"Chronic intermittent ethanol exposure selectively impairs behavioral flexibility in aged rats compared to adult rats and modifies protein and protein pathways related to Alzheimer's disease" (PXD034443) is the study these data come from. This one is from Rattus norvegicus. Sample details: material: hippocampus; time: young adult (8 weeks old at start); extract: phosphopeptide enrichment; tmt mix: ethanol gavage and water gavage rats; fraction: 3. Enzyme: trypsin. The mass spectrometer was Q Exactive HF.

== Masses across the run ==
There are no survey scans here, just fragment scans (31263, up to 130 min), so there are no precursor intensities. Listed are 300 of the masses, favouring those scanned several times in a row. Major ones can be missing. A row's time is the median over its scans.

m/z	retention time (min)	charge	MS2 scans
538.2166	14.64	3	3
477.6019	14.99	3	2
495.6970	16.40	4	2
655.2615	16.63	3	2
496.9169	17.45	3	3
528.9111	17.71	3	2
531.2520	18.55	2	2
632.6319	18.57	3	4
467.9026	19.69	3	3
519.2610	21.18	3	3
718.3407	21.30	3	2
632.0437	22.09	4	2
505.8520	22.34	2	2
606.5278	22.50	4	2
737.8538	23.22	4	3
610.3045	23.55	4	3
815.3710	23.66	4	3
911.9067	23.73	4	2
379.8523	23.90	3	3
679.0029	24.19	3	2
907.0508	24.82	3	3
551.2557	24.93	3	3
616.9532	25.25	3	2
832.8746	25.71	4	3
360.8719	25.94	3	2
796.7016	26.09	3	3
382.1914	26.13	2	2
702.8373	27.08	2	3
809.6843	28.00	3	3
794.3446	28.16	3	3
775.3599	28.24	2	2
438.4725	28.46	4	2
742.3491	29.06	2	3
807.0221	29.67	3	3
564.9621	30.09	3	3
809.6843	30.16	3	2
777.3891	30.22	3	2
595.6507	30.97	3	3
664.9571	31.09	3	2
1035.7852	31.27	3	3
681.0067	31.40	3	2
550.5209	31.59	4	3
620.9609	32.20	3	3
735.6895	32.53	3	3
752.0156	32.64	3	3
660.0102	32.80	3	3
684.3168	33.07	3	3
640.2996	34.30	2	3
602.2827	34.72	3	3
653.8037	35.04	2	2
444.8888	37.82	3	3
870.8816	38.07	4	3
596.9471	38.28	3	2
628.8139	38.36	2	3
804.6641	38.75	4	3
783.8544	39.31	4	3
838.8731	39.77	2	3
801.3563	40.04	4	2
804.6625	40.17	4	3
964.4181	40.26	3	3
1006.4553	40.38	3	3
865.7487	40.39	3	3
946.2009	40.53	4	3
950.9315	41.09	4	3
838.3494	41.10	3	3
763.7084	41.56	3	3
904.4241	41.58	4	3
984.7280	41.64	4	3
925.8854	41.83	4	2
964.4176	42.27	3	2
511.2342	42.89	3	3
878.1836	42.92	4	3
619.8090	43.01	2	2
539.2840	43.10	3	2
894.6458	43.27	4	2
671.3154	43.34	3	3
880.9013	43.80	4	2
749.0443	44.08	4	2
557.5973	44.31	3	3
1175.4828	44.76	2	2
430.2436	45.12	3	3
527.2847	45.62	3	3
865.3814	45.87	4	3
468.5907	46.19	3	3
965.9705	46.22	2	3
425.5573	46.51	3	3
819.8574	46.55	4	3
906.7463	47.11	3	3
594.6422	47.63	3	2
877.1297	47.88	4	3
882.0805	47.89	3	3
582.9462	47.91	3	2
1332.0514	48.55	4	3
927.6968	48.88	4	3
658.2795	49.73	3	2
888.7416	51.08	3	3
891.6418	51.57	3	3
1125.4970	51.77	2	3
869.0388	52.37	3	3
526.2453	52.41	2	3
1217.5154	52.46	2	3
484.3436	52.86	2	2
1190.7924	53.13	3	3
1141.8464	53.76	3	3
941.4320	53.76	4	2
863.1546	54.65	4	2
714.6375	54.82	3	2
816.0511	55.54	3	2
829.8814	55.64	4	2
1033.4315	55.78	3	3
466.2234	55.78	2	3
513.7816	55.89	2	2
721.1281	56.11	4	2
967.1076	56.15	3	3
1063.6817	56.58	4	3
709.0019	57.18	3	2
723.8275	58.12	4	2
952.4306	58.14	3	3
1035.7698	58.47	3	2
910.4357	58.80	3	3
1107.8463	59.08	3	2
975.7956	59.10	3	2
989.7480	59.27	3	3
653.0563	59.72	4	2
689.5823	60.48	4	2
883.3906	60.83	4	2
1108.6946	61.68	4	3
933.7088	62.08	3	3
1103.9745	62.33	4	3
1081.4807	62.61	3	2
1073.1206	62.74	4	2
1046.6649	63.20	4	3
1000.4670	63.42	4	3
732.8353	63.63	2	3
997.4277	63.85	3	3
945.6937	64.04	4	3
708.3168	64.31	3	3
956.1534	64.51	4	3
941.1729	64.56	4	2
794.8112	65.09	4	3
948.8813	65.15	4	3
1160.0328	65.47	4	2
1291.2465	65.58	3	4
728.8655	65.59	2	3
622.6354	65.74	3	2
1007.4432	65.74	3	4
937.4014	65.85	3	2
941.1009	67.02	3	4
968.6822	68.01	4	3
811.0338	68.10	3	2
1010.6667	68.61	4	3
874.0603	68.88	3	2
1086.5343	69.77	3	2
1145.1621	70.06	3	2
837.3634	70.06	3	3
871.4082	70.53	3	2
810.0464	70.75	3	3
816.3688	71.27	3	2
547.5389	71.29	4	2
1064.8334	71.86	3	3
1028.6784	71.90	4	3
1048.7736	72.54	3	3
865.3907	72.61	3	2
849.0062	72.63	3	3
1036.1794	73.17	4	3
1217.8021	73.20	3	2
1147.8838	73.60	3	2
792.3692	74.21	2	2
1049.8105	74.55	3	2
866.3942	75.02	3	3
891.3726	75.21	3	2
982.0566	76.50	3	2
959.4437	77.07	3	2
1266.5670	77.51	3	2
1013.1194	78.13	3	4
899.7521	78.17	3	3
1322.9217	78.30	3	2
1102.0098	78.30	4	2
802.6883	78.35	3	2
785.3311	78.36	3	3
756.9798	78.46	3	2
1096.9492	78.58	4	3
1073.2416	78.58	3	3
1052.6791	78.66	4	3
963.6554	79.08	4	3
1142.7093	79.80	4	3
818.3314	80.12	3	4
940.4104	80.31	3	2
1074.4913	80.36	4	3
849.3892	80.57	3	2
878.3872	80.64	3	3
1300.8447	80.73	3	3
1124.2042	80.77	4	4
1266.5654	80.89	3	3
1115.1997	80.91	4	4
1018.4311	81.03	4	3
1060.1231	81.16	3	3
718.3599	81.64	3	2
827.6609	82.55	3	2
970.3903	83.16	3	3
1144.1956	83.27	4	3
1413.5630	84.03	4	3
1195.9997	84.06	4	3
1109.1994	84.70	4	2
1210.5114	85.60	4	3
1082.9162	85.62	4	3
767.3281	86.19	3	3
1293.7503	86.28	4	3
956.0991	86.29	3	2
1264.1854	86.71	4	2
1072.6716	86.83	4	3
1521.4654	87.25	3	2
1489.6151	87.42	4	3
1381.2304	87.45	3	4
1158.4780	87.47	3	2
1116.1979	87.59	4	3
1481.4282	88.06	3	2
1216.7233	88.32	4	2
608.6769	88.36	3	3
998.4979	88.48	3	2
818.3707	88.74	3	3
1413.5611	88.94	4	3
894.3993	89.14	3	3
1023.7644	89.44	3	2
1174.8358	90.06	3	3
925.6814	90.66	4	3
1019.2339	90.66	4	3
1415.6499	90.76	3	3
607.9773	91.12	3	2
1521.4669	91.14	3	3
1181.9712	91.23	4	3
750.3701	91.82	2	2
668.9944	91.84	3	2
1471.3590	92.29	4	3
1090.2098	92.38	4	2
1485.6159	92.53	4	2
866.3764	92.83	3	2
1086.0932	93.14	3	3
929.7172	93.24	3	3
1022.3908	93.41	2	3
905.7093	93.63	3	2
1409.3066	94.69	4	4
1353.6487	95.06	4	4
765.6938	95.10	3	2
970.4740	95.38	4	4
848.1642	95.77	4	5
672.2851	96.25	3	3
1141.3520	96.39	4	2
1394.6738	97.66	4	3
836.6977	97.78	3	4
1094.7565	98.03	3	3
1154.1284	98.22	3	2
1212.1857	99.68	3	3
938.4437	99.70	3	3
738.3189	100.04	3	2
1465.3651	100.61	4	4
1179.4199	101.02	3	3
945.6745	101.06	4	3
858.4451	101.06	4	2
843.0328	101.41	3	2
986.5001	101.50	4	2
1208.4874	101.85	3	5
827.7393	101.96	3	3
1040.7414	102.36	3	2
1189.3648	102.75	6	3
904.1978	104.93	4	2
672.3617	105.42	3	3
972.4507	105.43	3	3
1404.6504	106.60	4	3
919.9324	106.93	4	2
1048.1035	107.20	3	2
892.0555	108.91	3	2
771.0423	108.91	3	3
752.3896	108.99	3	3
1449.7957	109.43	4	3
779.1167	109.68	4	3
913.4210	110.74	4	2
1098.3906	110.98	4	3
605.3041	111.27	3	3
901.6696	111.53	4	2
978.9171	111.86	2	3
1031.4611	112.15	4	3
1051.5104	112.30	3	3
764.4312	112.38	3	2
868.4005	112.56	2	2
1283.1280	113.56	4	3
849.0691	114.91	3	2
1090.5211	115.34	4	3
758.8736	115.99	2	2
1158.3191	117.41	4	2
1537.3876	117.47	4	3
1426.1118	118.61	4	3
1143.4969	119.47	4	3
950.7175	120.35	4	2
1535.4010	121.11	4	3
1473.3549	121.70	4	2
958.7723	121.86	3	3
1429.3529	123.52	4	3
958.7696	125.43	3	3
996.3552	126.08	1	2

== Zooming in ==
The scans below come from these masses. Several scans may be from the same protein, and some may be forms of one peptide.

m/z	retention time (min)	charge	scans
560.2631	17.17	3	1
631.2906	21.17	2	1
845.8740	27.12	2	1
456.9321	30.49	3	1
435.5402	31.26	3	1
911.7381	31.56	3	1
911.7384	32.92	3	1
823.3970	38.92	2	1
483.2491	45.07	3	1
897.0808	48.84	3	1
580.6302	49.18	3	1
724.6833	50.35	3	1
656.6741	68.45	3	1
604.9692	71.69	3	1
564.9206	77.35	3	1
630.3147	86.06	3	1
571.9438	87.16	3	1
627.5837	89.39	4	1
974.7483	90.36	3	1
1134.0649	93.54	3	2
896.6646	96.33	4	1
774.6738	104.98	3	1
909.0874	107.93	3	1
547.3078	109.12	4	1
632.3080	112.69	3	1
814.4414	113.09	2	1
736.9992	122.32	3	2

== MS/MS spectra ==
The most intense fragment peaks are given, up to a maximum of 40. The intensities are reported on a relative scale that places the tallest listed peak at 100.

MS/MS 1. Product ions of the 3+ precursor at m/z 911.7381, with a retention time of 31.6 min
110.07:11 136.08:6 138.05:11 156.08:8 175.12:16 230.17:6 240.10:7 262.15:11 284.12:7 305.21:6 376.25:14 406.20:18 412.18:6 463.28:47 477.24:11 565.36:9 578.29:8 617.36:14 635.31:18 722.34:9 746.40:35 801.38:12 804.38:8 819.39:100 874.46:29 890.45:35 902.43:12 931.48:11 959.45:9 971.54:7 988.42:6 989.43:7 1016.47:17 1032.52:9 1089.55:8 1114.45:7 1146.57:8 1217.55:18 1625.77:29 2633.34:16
Putative peptide: [+304.2071]-ASPGEQGTGGSGQGGSGGT[+79.9663]PSGTAGSSR
Est. probability: 99%
From: SNF-related serine/threonine-protein kinase (Snrk, Q63553)
Matched peaks:
- 175.12: y1
- 262.15: y2
- 305.21: intact tag
- 376.25: b1
- 406.20: y4
- 412.18: internal PGEQ
- 463.28: b2
- 477.24: y5
- 578.29: y6
- 617.36: b4
- 635.31: y7
- 722.34: y8
- 746.40: b5
- 801.38: y9-H2O
- 819.39: y9
- 874.46: b6
- 902.43: y10-H3PO4
- 931.48: b7
- 959.45: y11-H3PO4
- 1016.47: y12-H3PO4
- 1032.52: b8
- 1089.55: b9
- 1114.45: y12
- 1146.57: b10
- 1217.55: y15-H3PO4

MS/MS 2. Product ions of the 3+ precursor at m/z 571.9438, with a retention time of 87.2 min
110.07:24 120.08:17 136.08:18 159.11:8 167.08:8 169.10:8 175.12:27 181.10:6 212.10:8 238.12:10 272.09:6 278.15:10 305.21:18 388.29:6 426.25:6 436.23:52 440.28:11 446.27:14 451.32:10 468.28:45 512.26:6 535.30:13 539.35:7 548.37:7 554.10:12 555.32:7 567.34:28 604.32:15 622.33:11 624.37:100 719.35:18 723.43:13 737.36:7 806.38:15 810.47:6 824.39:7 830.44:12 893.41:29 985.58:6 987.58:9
Putative peptide: [+304.2071]-YVGVSS[+79.9663]DSVGGFR
Est. probability: 65%
Could also be: [+304.2071]-YVGVSSDS[+79.9663]VGGFR (25%); [+304.2071]-YVGVS[+79.9663]SDSVGGFR (10%)
Localization is not certain.
From: Clathrin interactor 1 (Clint1, A0A0G2JW94)
Matched peaks under the best match:
- 120.08: immonium F
- 136.08: immonium Y
- 175.12: y1
- 305.21: intact tag
- 436.23: y4
- 440.28: a1
- 468.28: b1
- 535.30: y5
- 539.35: a2
- 567.34: b2
- 604.32: y6-H2O
- 622.33: y6
- 624.37: b3
- 719.35: y7-H2O
- 723.43: b4
- 737.36: y7
- 806.38: y8-H3PO4
- 810.47: b5
- 893.41: y9-H3PO4

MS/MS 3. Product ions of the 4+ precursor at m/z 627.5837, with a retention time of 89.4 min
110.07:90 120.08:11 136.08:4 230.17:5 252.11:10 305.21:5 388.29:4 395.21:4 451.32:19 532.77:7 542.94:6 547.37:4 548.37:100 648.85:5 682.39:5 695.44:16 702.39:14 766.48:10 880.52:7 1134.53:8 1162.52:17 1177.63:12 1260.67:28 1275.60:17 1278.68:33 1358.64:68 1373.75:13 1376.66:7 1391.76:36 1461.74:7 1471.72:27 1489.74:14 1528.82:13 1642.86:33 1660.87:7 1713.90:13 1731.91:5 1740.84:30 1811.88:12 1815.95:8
Putative peptide: [+304.2071]-DRGSS[+79.9663]AGFLTLHNAFPK[+304.2071] picked at isotope +1
Est. probability: 55%
Could also be: [+304.2071]-DRGS[+79.9663]SAGFLTLHNAFPK[+304.2071] picked at isotope +1 (40%)
Localization is not certain.
From: Voltage-dependent calcium channel gamma-8 subunit (Cacng8, Q8VHW5)
Matched peaks under the best match:
- 110.07: immonium H
- 120.08: immonium F
- 252.11: internal HN
- 305.21: intact tag
- 395.21: b5-H3PO4++
- 451.32: y1
- 532.77: b8-H3PO4++
- 542.94: b12+++
- 548.37: y2
- 695.44: y3
- 702.39: b4-H2O
- 766.48: y4
- 880.52: y5
- 1134.53: a8
- 1162.52: b8
- 1177.63: b9-H3PO4
- 1275.60: b9
- 1278.68: b10-H3PO4
- 1358.64: b10-H2O
- 1376.66: b10
- 1391.76: b11-H3PO4
- 1461.74: a11
- 1471.72: b11-H2O
- 1489.74: b11
- 1528.82: b12-H3PO4
- 1642.86: b13-H3PO4
- 1713.90: b14-H3PO4
- 1740.84: b13
- 1811.88: b14

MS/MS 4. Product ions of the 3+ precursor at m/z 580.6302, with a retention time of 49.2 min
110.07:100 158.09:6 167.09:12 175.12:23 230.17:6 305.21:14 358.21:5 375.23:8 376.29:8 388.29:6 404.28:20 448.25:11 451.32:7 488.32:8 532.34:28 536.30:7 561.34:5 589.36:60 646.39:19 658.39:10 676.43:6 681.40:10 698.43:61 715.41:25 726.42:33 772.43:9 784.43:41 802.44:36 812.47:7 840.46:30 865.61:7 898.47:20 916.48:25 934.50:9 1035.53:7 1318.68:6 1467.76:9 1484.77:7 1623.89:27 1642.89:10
Putative peptide: [+304.2071]-VQGHNSS[+79.9663]GTLSIR
Est. probability: 70%
Could also be: [+304.2071]-VQGHNSSGT[+79.9663]LSIR (20%); [+304.2071]-VQGHNS[+79.9663]SGTLSIR (10%)
Localization is not certain.
From: RCG46046 (Astn1, A6ID38)
Matched peaks under the best match:
- 110.07: immonium H
- 158.09: y1-NH3
- 175.12: y1
- 305.21: intact tag
- 358.21: y3-NH3
- 375.23: y3
- 376.29: a1
- 404.28: b1
- 488.32: y4
- 532.34: b2
- 589.36: b3
- 646.39: y6
- 698.43: a4
- 715.41: y7-H3PO4
- 726.42: b4
- 802.44: y8-H3PO4
- 812.47: a5
- 840.46: b5
- 916.48: y9-H3PO4

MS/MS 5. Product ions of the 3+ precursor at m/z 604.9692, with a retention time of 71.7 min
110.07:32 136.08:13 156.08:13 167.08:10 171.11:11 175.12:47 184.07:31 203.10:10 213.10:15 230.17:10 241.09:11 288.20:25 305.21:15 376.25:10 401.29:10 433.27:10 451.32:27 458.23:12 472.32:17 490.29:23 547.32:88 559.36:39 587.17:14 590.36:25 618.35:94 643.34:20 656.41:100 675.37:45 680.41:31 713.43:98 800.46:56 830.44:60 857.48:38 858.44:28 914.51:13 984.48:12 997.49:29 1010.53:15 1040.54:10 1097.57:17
Putative peptide: [+304.2071]-AGGGAGGS[+79.9663]GGSGPSAILR
Est. probability: 99%
From: Voltage-dependent calcium channel gamma-8 subunit (Cacng8, Q8VHW5)
Matched peaks:
- 175.12: y1
- 288.20: y2
- 305.21: intact tag
- 376.25: b1
- 401.29: y3
- 433.27: b2
- 472.32: y4
- 490.29: b3
- 547.32: b4
- 559.36: y5
- 590.36: a5
- 618.35: b5
- 656.41: y6
- 675.37: b6
- 713.43: y7
- 800.46: y8
- 857.48: y9
- 858.44: b9-H3PO4
- 914.51: y10
- 1040.54: y12-H3PO4
- 1097.57: y13-H3PO4

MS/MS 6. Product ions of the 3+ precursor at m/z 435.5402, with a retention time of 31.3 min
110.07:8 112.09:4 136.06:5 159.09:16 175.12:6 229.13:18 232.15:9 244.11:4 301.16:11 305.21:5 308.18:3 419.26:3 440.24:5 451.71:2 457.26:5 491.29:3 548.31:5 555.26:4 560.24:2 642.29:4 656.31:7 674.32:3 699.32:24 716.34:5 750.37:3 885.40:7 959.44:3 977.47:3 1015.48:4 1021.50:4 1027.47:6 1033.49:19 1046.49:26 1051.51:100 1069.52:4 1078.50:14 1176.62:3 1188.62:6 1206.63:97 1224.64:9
Putative peptide: [+304.2071]-WGSDRGS[+79.9663]R
Est. probability: 99%
From: Acyl-CoA-binding domain-containing protein 5 (Acbd5, A0FKI7)
Matched peaks:
- 112.09: immonium R-NH3
- 159.09: immonium W
- 175.12: y1
- 229.13: y4-H3PO4++
- 301.16: y3-H3PO4
- 305.21: intact tag
- 457.26: y4-H3PO4
- 491.29: b1
- 548.31: b2
- 716.34: y7-H3PO4
- 750.37: b4

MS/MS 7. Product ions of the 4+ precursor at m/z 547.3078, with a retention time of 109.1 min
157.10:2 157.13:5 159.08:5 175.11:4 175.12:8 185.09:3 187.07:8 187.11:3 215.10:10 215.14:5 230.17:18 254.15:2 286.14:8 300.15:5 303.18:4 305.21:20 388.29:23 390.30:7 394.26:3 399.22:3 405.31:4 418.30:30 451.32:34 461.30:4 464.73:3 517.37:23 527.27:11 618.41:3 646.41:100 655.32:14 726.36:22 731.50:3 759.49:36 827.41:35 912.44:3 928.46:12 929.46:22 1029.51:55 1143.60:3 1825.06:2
Putative peptide: [+304.2071]-IVEIVDAITTTAQSHQR
Est. probability: 99%
From: ATP-dependent 6-phosphofructokinase, muscle type (Pfkm, P47858)
Matched peaks:
- 159.08: internal DA-CO
- 175.12: y1
- 187.07: internal DA
- 187.11: internal VD-CO
- 215.10: internal VD
- 215.14: internal IT
- 286.14: internal VDA
- 300.15: internal DAI
- 303.18: y2
- 305.21: intact tag
- 390.30: a1
- 399.22: internal IVDA
- 418.30: b1
- 464.73: y8++
- 517.37: b2
- 527.27: y4
- 618.41: a3
- 646.41: b3
- 655.32: y5
- 726.36: y6
- 731.50: a4
- 759.49: b4
- 827.41: y7
- 928.46: y8
- 1029.51: y9

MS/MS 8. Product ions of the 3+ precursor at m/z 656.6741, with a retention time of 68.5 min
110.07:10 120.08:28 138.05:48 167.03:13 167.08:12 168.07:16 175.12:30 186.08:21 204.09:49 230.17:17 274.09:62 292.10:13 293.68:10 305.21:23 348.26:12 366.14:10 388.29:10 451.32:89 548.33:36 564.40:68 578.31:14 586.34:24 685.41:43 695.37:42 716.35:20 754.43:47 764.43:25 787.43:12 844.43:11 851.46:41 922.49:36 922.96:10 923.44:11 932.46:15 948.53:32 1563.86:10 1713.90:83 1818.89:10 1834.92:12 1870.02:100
Putative peptide: [+304.2071]-EFGGVGAPPS[+79.9663]PGVTRR
Est. probability: 90%
From: Synaptojanin-1 (Synj1, Q62910)
Matched peaks:
- 120.08: immonium F
- 175.12: y1
- 305.21: intact tag
- 685.41: y6
- 695.37: b4
- 754.43: y7-H3PO4
- 851.46: b6
- 922.49: b7
- 948.53: y9-H3PO4

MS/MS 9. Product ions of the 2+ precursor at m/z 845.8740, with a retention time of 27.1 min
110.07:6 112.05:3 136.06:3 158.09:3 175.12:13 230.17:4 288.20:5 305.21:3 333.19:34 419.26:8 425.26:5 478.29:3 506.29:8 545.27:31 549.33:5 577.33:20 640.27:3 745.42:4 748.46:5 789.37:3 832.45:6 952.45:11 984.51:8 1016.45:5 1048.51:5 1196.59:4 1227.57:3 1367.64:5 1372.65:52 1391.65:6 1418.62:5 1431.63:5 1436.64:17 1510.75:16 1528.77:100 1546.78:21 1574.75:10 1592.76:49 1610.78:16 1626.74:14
Putative peptide: [+304.2071]-NSAPASM[+15.9949]S[+79.9663]PDGTR
Est. probability: 98%
From: Dedicator of cytokinesis 4 (Dock4, A0ABK0M0Z5)
Matched peaks:
- 158.09: y1-NH3
- 175.12: y1
- 305.21: intact tag
- 333.19: y3
- 419.26: b1
- 478.29: a2
- 506.29: b2
- 545.27: y5
- 549.33: a3
- 577.33: b3
- 745.42: b5
- 832.45: b6
- 1016.45: y10-H3PO4
- 1048.51: b8-H3PO4

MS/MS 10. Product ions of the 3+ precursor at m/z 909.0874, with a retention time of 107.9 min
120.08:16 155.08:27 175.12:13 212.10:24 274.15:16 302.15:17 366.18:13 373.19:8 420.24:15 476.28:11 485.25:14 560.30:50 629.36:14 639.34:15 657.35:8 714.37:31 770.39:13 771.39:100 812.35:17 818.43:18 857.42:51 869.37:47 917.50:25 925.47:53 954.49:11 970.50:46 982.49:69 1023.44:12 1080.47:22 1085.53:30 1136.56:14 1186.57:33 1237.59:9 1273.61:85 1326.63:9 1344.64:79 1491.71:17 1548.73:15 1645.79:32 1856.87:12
Putative peptide: [+304.2071]-DAS[+79.9663]PGGPGGPGFASTDISMYTLSR
Est. probability: 99%
From: Voltage-dependent calcium channel gamma-8 subunit (Cacng8, Q8VHW5)
Matched peaks:
- 120.08: immonium F
- 155.08: internal PG
- 175.12: y1
- 212.10: internal PGG
- 302.15: internal PGF
- 366.18: internal PGGPG
- 373.19: internal PGFA
- 420.24: b1
- 476.28: y4
- 560.30: b3-H3PO4
- 639.34: y5
- 657.35: b4-H3PO4
- 714.37: b5-H3PO4
- 770.39: y6
- 771.39: b6-H3PO4
- 812.35: b5
- 857.42: y7
- 869.37: b6
- 925.47: b8-H3PO4
- 970.50: y8
- 982.49: b9-H3PO4
- 1023.44: b8
- 1080.47: b9
- 1085.53: y9
- 1136.56: b11-H3PO4
- 1186.57: y10
- 1273.61: y11
- 1326.63: y12-H2O
- 1344.64: y12
- 1491.71: y13
- 1548.73: y14
- 1645.79: y15
- 1856.87: y18

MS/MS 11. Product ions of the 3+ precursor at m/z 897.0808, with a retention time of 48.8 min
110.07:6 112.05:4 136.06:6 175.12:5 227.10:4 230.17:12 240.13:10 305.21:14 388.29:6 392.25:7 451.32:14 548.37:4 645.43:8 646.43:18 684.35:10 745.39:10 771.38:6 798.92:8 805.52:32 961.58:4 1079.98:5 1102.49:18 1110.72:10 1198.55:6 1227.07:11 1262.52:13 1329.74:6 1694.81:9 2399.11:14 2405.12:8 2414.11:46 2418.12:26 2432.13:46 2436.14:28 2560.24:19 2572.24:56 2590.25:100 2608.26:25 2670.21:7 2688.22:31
Putative peptide: [+304.2071]-SYESSEDC[+57.0215]PEAASS[+79.9663]PTRK[+304.2071]
Est. probability: 75%
Could also be: [+304.2071]-SYESSEDC[+57.0215]PEAAS[+79.9663]SPTRK[+304.2071] (10%)
Localization is not certain.
From: RNA demethylase ALKBH5 (Alkbh5, D3ZKD3)
Matched peaks under the best match:
- 305.21: intact tag
- 392.25: b1
- 451.32: y1
- 684.35: b3
- 745.39: y11-H3PO4++
- 771.38: b4
- 805.52: y4
- 961.58: y6-H3PO4
- 1102.49: b7
- 1262.52: b8
- 1329.74: y10-H3PO4

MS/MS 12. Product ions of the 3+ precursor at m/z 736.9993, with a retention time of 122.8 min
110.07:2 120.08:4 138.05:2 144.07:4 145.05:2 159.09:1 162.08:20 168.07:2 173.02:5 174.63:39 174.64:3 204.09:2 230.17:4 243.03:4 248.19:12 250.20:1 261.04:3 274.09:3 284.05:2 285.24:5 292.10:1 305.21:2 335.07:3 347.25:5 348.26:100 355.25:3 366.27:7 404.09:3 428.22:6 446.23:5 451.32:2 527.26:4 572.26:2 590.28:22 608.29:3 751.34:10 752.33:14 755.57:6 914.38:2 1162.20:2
Putative peptide: unidentified

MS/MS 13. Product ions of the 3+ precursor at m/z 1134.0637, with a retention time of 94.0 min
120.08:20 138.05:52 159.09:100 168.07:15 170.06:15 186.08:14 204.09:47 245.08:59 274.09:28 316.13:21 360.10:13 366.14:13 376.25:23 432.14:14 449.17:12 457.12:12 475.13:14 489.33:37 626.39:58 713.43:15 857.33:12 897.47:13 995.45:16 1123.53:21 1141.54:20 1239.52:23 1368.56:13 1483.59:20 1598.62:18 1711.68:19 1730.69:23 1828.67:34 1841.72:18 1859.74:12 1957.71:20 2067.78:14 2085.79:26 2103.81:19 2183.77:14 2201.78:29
Putative peptide: [+304.2071]-AIHSS[+79.9663]DEDEDDDDEEDFEDDDEWED
Est. probability: 95%
Could also be: [+304.2071]-AIHS[+79.9663]SDEDEDDDDEEDFEDDDEWED (5%)
Localization is not certain.
From: Actin nucleation-promoting factor WASL (rCG_28240, A6IE89)
Matched peaks under the best match:
- 120.08: immonium F
- 159.09: immonium W
- 245.08: y2-H2O
- 316.13: internal EW
- 360.10: internal DED
- 376.25: b1
- 449.17: y3
- 475.13: internal DEDD
- 489.33: b2
- 626.39: b3
- 713.43: b4
- 897.47: b6-H3PO4
- 995.45: b6
- 1141.54: b8-H3PO4
- 1239.52: b8
- 1368.56: b9
- 1483.59: b10
- 1598.62: b11
- 1730.69: b13-H3PO4
- 1828.67: b13
- 1859.74: b14-H3PO4
- 1957.71: b14
- 2103.81: b16-H3PO4
- 2183.77: b16-H2O
- 2201.78: b16

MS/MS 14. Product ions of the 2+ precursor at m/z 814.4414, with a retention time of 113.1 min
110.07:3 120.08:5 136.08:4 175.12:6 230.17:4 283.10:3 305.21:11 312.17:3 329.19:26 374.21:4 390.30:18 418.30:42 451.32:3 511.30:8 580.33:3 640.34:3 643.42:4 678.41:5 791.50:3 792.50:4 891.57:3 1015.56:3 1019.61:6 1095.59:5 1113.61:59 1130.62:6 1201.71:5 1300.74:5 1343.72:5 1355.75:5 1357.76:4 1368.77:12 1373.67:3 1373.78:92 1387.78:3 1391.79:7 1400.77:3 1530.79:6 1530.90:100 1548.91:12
Putative peptide: [+304.2071]-LPYLVELS[+79.9663]PGR
Est. probability: 99%
From: Afadin (Afdn, O35889)
Matched peaks:
- 136.08: immonium Y
- 175.12: y1
- 305.21: intact tag
- 312.17: y3-NH3
- 329.19: y3
- 374.21: internal PYL
- 390.30: a1
- 418.30: b1
- 511.30: y5-H3PO4
- 640.34: y6-H3PO4
- 678.41: b3
- 791.50: b4
- 1015.56: y9-H3PO4
- 1019.61: b6
- 1201.71: b8-H3PO4

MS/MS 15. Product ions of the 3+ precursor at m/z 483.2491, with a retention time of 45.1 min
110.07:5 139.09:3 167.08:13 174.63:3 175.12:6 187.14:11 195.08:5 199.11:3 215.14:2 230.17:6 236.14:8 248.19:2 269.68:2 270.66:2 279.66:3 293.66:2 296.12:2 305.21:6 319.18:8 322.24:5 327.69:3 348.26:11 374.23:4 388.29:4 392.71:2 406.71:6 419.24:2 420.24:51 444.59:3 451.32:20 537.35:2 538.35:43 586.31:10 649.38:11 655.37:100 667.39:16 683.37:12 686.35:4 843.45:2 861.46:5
Putative peptide: [+304.2071]-DPS[+79.9663]PESK[+304.2071]
Est. probability: 99%
From: Polyhomeotic homolog 3 (Phc3, A0A0G2K2B0)
Matched peaks:
- 269.68: y2++
- 305.21: intact tag
- 420.24: b1
- 451.32: y1
- 538.35: y2
- 586.31: b3-H3PO4
- 649.38: y3-H2O
- 667.39: y3
- 683.37: b4-H3PO4

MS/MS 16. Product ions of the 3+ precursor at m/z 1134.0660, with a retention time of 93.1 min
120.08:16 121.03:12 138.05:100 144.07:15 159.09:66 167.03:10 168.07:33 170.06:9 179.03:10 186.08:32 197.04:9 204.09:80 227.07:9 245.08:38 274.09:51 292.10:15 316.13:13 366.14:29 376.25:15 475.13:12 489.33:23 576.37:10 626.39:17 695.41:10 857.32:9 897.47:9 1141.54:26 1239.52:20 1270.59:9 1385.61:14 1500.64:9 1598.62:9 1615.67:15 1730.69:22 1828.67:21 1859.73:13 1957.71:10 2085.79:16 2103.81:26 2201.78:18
The same precursor as scan 13. A modification may sit on another residue here, which would move the fragments between the two sites. Recurring here: that scan's b1, b2, b3, b8, b11, b13, b14 and b16.
Putative peptide: [+304.2071]-AIHS[+79.9663]SDEDEDDDDEEDFEDDDEWED
Est. probability: 65%
Could also be: [+304.2071]-AIHSS[+79.9663]DEDEDDDDEEDFEDDDEWED (30%)
Localization is not certain.
From: Actin nucleation-promoting factor WASL (rCG_28240, A6IE89)
Matched peaks under the best match:
- 120.08: immonium F
- 159.09: immonium W
- 245.08: y2-H2O
- 316.13: internal EW
- 376.25: b1
- 475.13: internal DEDD
- 489.33: b2
- 626.39: b3
- 695.41: b4-H3PO4
- 857.32: b12++
- 897.47: b6-H3PO4
- 1141.54: b8-H3PO4
- 1239.52: b8
- 1270.59: b9-H3PO4
- 1385.61: b10-H3PO4
- 1500.64: b11-H3PO4
- 1598.62: b11
- 1615.67: b12-H3PO4
- 1730.69: b13-H3PO4
- 1828.67: b13
- 1859.73: b14-H3PO4
- 1957.71: b14
- 2103.81: b16-H3PO4
- 2201.78: b16

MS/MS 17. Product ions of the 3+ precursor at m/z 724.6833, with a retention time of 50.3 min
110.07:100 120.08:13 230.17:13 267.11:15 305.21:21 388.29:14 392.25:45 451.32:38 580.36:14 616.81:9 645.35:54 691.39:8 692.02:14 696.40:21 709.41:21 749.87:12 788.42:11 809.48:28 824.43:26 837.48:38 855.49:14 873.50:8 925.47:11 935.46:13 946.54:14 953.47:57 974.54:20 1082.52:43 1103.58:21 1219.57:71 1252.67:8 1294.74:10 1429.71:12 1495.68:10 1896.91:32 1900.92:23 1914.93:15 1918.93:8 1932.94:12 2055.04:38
Putative peptide: [+304.2071]-SPSS[+79.9663]PIHEEDEEK[+304.2071]
Est. probability: 95%
From: E3 ubiquitin-protein ligase MGRN1 (Mgrn1, Q5XIQ4)
Matched peaks:
- 110.07: immonium H
- 267.11: internal HE
- 305.21: intact tag
- 392.25: b1
- 451.32: y1
- 580.36: y2
- 645.35: b4-H3PO4
- 691.39: y3-H2O
- 692.02: p-H3PO4+++
- 709.41: y3
- 749.87: y10-H3PO4++
- 824.43: y4
- 855.49: b6-H3PO4
- 925.47: a6
- 935.46: b6-H2O
- 953.47: b6
- 1082.52: y6
- 1219.57: b8
- 1429.71: y9

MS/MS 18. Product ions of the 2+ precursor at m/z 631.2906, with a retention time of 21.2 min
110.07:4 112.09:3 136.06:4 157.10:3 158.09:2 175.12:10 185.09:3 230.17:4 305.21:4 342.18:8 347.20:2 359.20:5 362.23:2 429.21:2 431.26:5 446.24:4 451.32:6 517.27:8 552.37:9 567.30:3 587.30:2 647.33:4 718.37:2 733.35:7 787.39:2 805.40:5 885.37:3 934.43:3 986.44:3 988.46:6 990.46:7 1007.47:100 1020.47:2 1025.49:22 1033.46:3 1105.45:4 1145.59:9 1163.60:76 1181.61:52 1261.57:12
Putative peptide: [+304.2071]-GS[+79.9663]SEASPSR
Est. probability: 99%
From: Voltage-dependent calcium channel gamma-8 subunit (Cacng8, Q8VHW5)
Matched peaks:
- 112.09: immonium R-NH3
- 158.09: y1-NH3
- 175.12: y1
- 305.21: intact tag
- 342.18: y3-NH3
- 359.20: y3
- 362.23: b1
- 429.21: y4-NH3
- 431.26: b2-H3PO4
- 446.24: y4
- 517.27: y5
- 647.33: b4-H3PO4
- 718.37: b5-H3PO4
- 733.35: y7
- 805.40: b6-H3PO4
- 885.37: b6-H2O
- 1261.57: p

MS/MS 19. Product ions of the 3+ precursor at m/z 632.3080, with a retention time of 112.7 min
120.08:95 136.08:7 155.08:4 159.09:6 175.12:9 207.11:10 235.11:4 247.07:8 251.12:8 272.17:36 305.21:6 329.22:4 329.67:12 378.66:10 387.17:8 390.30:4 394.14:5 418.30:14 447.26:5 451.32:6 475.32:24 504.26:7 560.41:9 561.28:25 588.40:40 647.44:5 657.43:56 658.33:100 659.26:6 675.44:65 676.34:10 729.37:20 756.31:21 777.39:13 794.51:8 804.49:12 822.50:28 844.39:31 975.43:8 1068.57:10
Putative peptide: [+304.2071]-LGLSFMDAPGYS[+79.9663]PR
Est. probability: 99%
From: protein-tyrosine-phosphatase (Ptpru, A0A0G2K3H0)
Matched peaks:
- 120.08: immonium F
- 136.08: immonium Y
- 155.08: internal PG
- 175.12: y1
- 207.11: internal SF-CO
- 235.11: internal SF
- 247.07: internal MD
- 272.17: y2
- 305.21: intact tag
- 329.67: y6-H3PO4++
- 378.66: y6++
- 390.30: a1
- 394.14: internal FMD
- 418.30: b1
- 475.32: b2
- 504.26: y4-H3PO4
- 560.41: a3
- 561.28: y5-H3PO4
- 588.40: b3
- 647.44: a4
- 657.43: b4-H2O
- 658.33: y6-H3PO4
- 659.26: y5
- 675.44: b4
- 729.37: y7-H3PO4
- 756.31: y6
- 794.51: a5
- 804.49: b5-H2O
- 822.50: b5
- 844.39: y8-H3PO4
- 975.43: y9-H3PO4
- 1068.57: b7

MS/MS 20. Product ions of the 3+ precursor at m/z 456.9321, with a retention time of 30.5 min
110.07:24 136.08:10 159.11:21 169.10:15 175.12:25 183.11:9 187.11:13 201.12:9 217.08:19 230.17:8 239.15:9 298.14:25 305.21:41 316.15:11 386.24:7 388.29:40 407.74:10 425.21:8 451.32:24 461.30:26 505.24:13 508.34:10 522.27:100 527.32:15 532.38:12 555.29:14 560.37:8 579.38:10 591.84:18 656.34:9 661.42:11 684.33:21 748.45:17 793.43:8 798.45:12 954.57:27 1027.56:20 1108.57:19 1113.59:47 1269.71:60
Putative peptide: unknown

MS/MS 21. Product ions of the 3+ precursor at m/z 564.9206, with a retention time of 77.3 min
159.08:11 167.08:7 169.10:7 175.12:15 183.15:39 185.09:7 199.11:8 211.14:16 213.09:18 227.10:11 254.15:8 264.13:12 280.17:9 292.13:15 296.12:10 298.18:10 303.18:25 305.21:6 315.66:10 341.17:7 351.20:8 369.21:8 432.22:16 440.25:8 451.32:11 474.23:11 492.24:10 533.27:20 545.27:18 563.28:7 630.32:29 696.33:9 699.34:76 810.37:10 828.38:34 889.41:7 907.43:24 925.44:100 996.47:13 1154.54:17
Putative peptide: [+42.0106]-STPLSAAPES[+79.9663]PTEGAR
Est. probability: 99%
From: LBH domain containing 2 (Lbhd2, A0ABK0LLT7)
Matched peaks:
- 159.08: internal SA
- 169.10: internal AP
- 175.12: y1
- 183.15: internal PL-CO
- 199.11: internal TP
- 211.14: internal PL
- 213.09: b2-H2O
- 227.10: internal PE
- 280.17: internal PLS-H2O
- 298.18: internal PLS
- 303.18: y3
- 315.66: y6++
- 369.21: internal PLSA
- 432.22: y4
- 440.25: internal PLSAA
- 533.27: y5
- 630.32: y6
- 699.34: y7-H3PO4
- 828.38: y8-H3PO4
- 925.44: y9-H3PO4
- 996.47: y10-H3PO4
- 1154.54: y12-H3PO4

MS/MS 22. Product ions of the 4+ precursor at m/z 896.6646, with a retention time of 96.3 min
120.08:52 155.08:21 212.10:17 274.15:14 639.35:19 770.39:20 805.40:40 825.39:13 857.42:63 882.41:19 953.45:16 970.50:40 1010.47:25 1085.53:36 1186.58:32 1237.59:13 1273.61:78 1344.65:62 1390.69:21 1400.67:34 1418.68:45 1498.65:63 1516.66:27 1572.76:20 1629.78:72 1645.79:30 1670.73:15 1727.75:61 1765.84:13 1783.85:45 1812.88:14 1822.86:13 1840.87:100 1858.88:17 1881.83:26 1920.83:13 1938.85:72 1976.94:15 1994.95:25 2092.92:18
Putative peptide: [+304.2071]-GSSEAS[+79.9663]PSRDASPGGPGGPGFASTDISMYTLSR
Est. probability: 45%
Could also be: [+304.2071]-GSS[+79.9663]EASPSRDASPGGPGGPGFASTDISMYTLSR (25%); [+304.2071]-GS[+79.9663]SEASPSRDASPGGPGGPGFASTDISMYTLSR (20%)
Localization is not certain.
From: Voltage-dependent calcium channel gamma-8 subunit (Cacng8, Q8VHW5)
Matched peaks under the best match:
- 120.08: immonium F
- 155.08: internal PG
- 212.10: internal PGG
- 639.35: y5
- 770.39: y6
- 805.40: b6-H3PO4
- 857.42: y7
- 970.50: y8
- 1085.53: y9
- 1186.58: y10
- 1273.61: y11
- 1344.65: y12
- 1418.68: b12-H3PO4
- 1498.65: b12-H2O
- 1516.66: b12
- 1572.76: b14-H3PO4
- 1629.78: b15-H3PO4
- 1645.79: y15
- 1670.73: b14
- 1727.75: b15
- 1783.85: b17-H3PO4
- 1840.87: b18-H3PO4
- 1881.83: b17
- 1920.83: b18-H2O
- 1938.85: b18
- 1994.95: b20-H3PO4
- 2092.92: b20

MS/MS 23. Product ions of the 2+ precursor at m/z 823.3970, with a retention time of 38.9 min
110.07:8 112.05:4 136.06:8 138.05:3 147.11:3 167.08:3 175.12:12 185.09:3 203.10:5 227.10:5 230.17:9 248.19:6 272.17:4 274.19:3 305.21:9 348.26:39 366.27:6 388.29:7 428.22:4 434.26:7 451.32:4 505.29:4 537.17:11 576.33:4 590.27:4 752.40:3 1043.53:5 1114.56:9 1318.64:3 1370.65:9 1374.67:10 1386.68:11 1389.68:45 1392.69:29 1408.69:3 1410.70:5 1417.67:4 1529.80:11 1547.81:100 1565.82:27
Putative peptide: [+304.2071]-EAAAS[+79.9663]NTNTLNR
Est. probability: 65%
Could also be: [+304.2071]-EAAASNT[+79.9663]NTLNR (15%); [+304.2071]-EAAASNTNT[+79.9663]LNR (15%)
Localization is not certain.
From: Voltage-dependent calcium channel gamma-8 subunit (Cacng8, Q8VHW5)
Matched peaks under the best match:
- 175.12: y1
- 305.21: intact tag
- 434.26: b1
- 505.29: b2
- 576.33: b3
- 1043.53: y10-H3PO4
- 1114.56: y11-H3PO4

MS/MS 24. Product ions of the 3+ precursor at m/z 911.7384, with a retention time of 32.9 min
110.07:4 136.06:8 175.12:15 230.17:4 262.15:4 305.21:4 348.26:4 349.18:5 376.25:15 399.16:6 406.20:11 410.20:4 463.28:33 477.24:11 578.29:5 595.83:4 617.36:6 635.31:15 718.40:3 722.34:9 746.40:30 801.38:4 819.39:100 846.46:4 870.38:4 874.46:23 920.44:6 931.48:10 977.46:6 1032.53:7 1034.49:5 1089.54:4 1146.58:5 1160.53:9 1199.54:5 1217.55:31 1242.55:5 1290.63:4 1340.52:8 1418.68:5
The same precursor as scan 1. A modification may sit on another residue here, which would move the fragments between the two sites. The peaks in common include scan 1's y1, y2, y4, y5, y6, y7, y8 and y9.
Putative peptide: [+304.2071]-ASPGEQGTGGSGQGGS[+79.9663]GGTPSGTAGSSR
Est. probability: 99%
From: SNF-related serine/threonine-protein kinase (Snrk, Q63553)
Matched peaks:
- 175.12: y1
- 262.15: y2
- 305.21: intact tag
- 348.26: a1
- 349.18: y3
- 376.25: b1
- 406.20: y4
- 410.20: y9++
- 463.28: b2
- 477.24: y5
- 578.29: y6
- 617.36: b4
- 635.31: y7
- 718.40: a5
- 722.34: y8
- 746.40: b5
- 801.38: y9-H2O
- 819.39: y9
- 846.46: a6
- 874.46: b6
- 920.44: y10
- 931.48: b7
- 977.46: y11
- 1032.53: b8
- 1034.49: y12
- 1089.54: b9
- 1146.58: b10
- 1160.53: y14-H3PO4
- 1217.55: y15-H3PO4
- 1290.63: b12
- 1418.68: b13

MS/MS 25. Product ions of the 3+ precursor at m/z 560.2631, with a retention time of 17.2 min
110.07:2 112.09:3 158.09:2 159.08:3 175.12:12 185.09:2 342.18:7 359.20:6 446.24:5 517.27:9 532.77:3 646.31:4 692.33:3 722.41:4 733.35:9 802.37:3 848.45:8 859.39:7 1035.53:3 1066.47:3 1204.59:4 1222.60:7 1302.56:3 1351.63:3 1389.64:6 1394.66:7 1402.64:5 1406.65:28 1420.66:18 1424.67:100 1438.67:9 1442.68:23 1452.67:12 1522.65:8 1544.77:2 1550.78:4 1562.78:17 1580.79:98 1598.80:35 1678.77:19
Against scan 18, this peptide measures about 417.20 Da heavier. Recurring here: scan 18's y1, y3, y4, y5 and y7.
Putative peptide: [+304.2071]-SSSRGS[+79.9663]SEASPSR
Est. probability: 98%
From: Voltage-dependent calcium channel gamma-8 subunit (Cacng8, Q8VHW5)
Matched peaks:
- 112.09: immonium R-NH3
- 158.09: y1-NH3
- 175.12: y1
- 342.18: y3-NH3
- 359.20: y3
- 446.24: y4
- 517.27: y5
- 532.77: b8-H3PO4++
- 646.31: y6
- 722.41: b4
- 733.35: y7
- 802.37: y8-H3PO4
- 848.45: b6-H3PO4
- 859.39: y9-H3PO4
- 1222.60: b10-H3PO4
- 1302.56: b10-H2O
- 1678.77: p

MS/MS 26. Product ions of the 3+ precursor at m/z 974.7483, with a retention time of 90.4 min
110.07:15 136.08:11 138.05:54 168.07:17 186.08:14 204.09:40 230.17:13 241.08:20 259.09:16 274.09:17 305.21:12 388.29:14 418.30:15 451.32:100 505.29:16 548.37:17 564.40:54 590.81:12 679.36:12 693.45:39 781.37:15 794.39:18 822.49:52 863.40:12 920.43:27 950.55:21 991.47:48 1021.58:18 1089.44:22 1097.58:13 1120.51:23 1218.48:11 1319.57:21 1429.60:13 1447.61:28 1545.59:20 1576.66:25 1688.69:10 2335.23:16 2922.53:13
Putative peptide: [+304.2071]-AESSDS[+79.9663]GAES[+79.9663]EEEEAQEELK[+304.2071]
Est. probability: 99%
From: Acyl-CoA-binding domain-containing protein 5 (Acbd5, A0FKI7)
Matched peaks:
- 241.08: internal EE-H2O
- 259.09: internal EE
- 305.21: intact tag
- 451.32: y1
- 505.29: b2
- 564.40: y2
- 679.36: b4
- 693.45: y3
- 794.39: b5
- 822.49: y4
- 863.40: b6-H3PO4
- 920.43: b7-H3PO4
- 950.55: y5
- 991.47: b8-H3PO4
- 1021.58: y6
- 1089.44: b8
- 1120.51: b9-H3PO4
- 1218.48: b9
- 1545.59: b12-H3PO4

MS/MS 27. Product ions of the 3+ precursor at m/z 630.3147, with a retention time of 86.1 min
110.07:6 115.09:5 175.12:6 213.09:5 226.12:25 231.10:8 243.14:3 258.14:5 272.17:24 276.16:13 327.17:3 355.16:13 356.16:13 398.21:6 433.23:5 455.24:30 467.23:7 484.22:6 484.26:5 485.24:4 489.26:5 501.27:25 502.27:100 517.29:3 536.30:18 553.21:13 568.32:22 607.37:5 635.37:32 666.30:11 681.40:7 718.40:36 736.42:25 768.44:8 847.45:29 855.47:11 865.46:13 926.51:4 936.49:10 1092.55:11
Putative peptide: [+304.2071]-SSGVTEASSLLGGS[+79.9663]PR
Est. probability: 99%
From: protein-tyrosine-phosphatase (Ptpru, A0A0G2K3H0)
Matched peaks:
- 175.12: y1
- 213.09: internal TE-H2O
- 231.10: internal TE
- 258.14: internal GVT
- 272.17: y2
- 398.21: y4-H3PO4
- 455.24: y5-H3PO4
- 536.30: b3
- 553.21: y5
- 568.32: y6-H3PO4
- 607.37: a4
- 635.37: b4
- 666.30: y6
- 681.40: y7-H3PO4
- 718.40: b5-H2O
- 736.42: b5
- 768.44: y8-H3PO4
- 847.45: b6-H2O
- 855.47: y9-H3PO4
- 865.46: b6
- 926.51: y10-H3PO4
- 936.49: b7
- 1092.55: b9-H2O

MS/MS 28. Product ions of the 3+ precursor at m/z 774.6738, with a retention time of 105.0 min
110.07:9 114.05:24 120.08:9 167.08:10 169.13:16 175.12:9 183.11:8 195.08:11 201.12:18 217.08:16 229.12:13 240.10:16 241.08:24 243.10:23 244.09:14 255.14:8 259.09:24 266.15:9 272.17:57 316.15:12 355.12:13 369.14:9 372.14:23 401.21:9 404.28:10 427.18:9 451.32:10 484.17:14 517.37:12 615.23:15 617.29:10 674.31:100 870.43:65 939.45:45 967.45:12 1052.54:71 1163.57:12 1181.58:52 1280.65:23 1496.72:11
Putative peptide: [+42.0106]-AEEQDLSEVELS[+79.9663]PVGSEEPR
Est. probability: 99%
From: Transcription factor SOX-10 (Sox10, O55170)
Matched peaks:
- 114.05: b1
- 175.12: y1
- 183.11: internal LS-H2O
- 201.12: internal LS
- 217.08: internal SE
- 229.12: internal DL
- 241.08: internal EE-H2O
- 243.10: b2
- 244.09: internal QD
- 255.14: y2-NH3
- 259.09: internal EE
- 272.17: y2
- 316.15: internal DLS
- 372.14: b3
- 401.21: y3
- 615.23: b5
- 617.29: y5
- 674.31: y6
- 870.43: y8
- 939.45: y9-H3PO4
- 1052.54: y10-H3PO4
- 1181.58: y11-H3PO4
- 1280.65: y12-H3PO4
- 1496.72: y14-H3PO4

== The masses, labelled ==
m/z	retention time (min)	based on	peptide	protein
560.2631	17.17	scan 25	[+304.2071]-SSSRGS[+79.9663]SEASPSR	Cacng8
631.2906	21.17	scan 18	[+304.2071]-GS[+79.9663]SEASPSR	Cacng8
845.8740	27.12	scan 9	[+304.2071]-NSAPASM[+15.9949]S[+79.9663]PDGTR	Dock4
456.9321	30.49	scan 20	unlabelled	-
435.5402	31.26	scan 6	[+304.2071]-WGSDRGS[+79.9663]R	Acbd5
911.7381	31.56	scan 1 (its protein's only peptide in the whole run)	[+304.2071]-ASPGEQGTGGSGQGGSGGT[+79.9663]PSGTAGSSR	Snrk (rests on one peptide)
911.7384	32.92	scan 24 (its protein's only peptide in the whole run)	[+304.2071]-ASPGEQGTGGSGQGGS[+79.9663]GGTPSGTAGSSR	Snrk (rests on one peptide)
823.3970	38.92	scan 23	[+304.2071]-EAAAS[+79.9663]NTNTLNR (site uncertain)	Cacng8
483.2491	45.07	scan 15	[+304.2071]-DPS[+79.9663]PESK[+304.2071]	Phc3
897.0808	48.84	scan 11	[+304.2071]-SYESSEDC[+57.0215]PEAASS[+79.9663]PTRK[+304.2071] (site uncertain)	Alkbh5
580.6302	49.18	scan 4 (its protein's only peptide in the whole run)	[+304.2071]-VQGHNSS[+79.9663]GTLSIR (site uncertain)	Astn1 (rests on one peptide)
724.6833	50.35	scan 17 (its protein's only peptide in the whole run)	[+304.2071]-SPSS[+79.9663]PIHEEDEEK[+304.2071]	Mgrn1 (rests on one peptide)
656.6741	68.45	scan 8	[+304.2071]-EFGGVGAPPS[+79.9663]PGVTRR	Synj1
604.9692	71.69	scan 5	[+304.2071]-AGGGAGGS[+79.9663]GGSGPSAILR	Cacng8
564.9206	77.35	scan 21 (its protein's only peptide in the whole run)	[+42.0106]-STPLSAAPES[+79.9663]PTEGAR	Lbhd2 (rests on one peptide)
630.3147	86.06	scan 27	[+304.2071]-SSGVTEASSLLGGS[+79.9663]PR	Ptpru
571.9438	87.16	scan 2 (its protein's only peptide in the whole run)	[+304.2071]-YVGVSS[+79.9663]DSVGGFR (site uncertain)	Clint1 (rests on one peptide)
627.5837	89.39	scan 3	[+304.2071]-DRGSS[+79.9663]AGFLTLHNAFPK[+304.2071] picked at isotope +1 (site uncertain)	Cacng8
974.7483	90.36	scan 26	[+304.2071]-AESSDS[+79.9663]GAES[+79.9663]EEEEAQEELK[+304.2071]	Acbd5
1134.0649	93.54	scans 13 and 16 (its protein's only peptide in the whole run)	[+304.2071]-AIHSS[+79.9663]DEDEDDDDEEDFEDDDEWED (site uncertain)	Actin nucleation-promoting factor WASL (A6IE89) (rests on one peptide)
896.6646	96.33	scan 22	[+304.2071]-GSSEAS[+79.9663]PSRDASPGGPGGPGFASTDISMYTLSR (site uncertain)	Cacng8
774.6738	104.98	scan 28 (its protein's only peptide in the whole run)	[+42.0106]-AEEQDLSEVELS[+79.9663]PVGSEEPR	Sox10 (rests on one peptide)
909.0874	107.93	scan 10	[+304.2071]-DAS[+79.9663]PGGPGGPGFASTDISMYTLSR	Cacng8
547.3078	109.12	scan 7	[+304.2071]-IVEIVDAITTTAQSHQR	Pfkm
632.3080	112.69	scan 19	[+304.2071]-LGLSFMDAPGYS[+79.9663]PR	Ptpru
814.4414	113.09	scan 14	[+304.2071]-LPYLVELS[+79.9663]PGR	Afdn
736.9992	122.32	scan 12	unlabelled	-

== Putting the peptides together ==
- Scans 3, 5, 10, 18, 22, 23 and 25: 7 peptides of Voltage-dependent calcium channel gamma-8 subunit (Cacng8, Q8VHW5). These scans cover residues 244-261, 275-311, 354-370 and 405-416 of its 421 residues.
- Scans 6 and 26: 2 peptides of Acyl-CoA-binding domain-containing protein 5 (Acbd5, A0FKI7). These scans cover residues 182-201 and 410-417 of its 506 residues.
- Scans 19 and 27: 2 peptides of protein-tyrosine-phosphatase (Ptpru, A0A0G2K3H0). These scans cover residues 746-759 and 764-779 of its 1370 residues.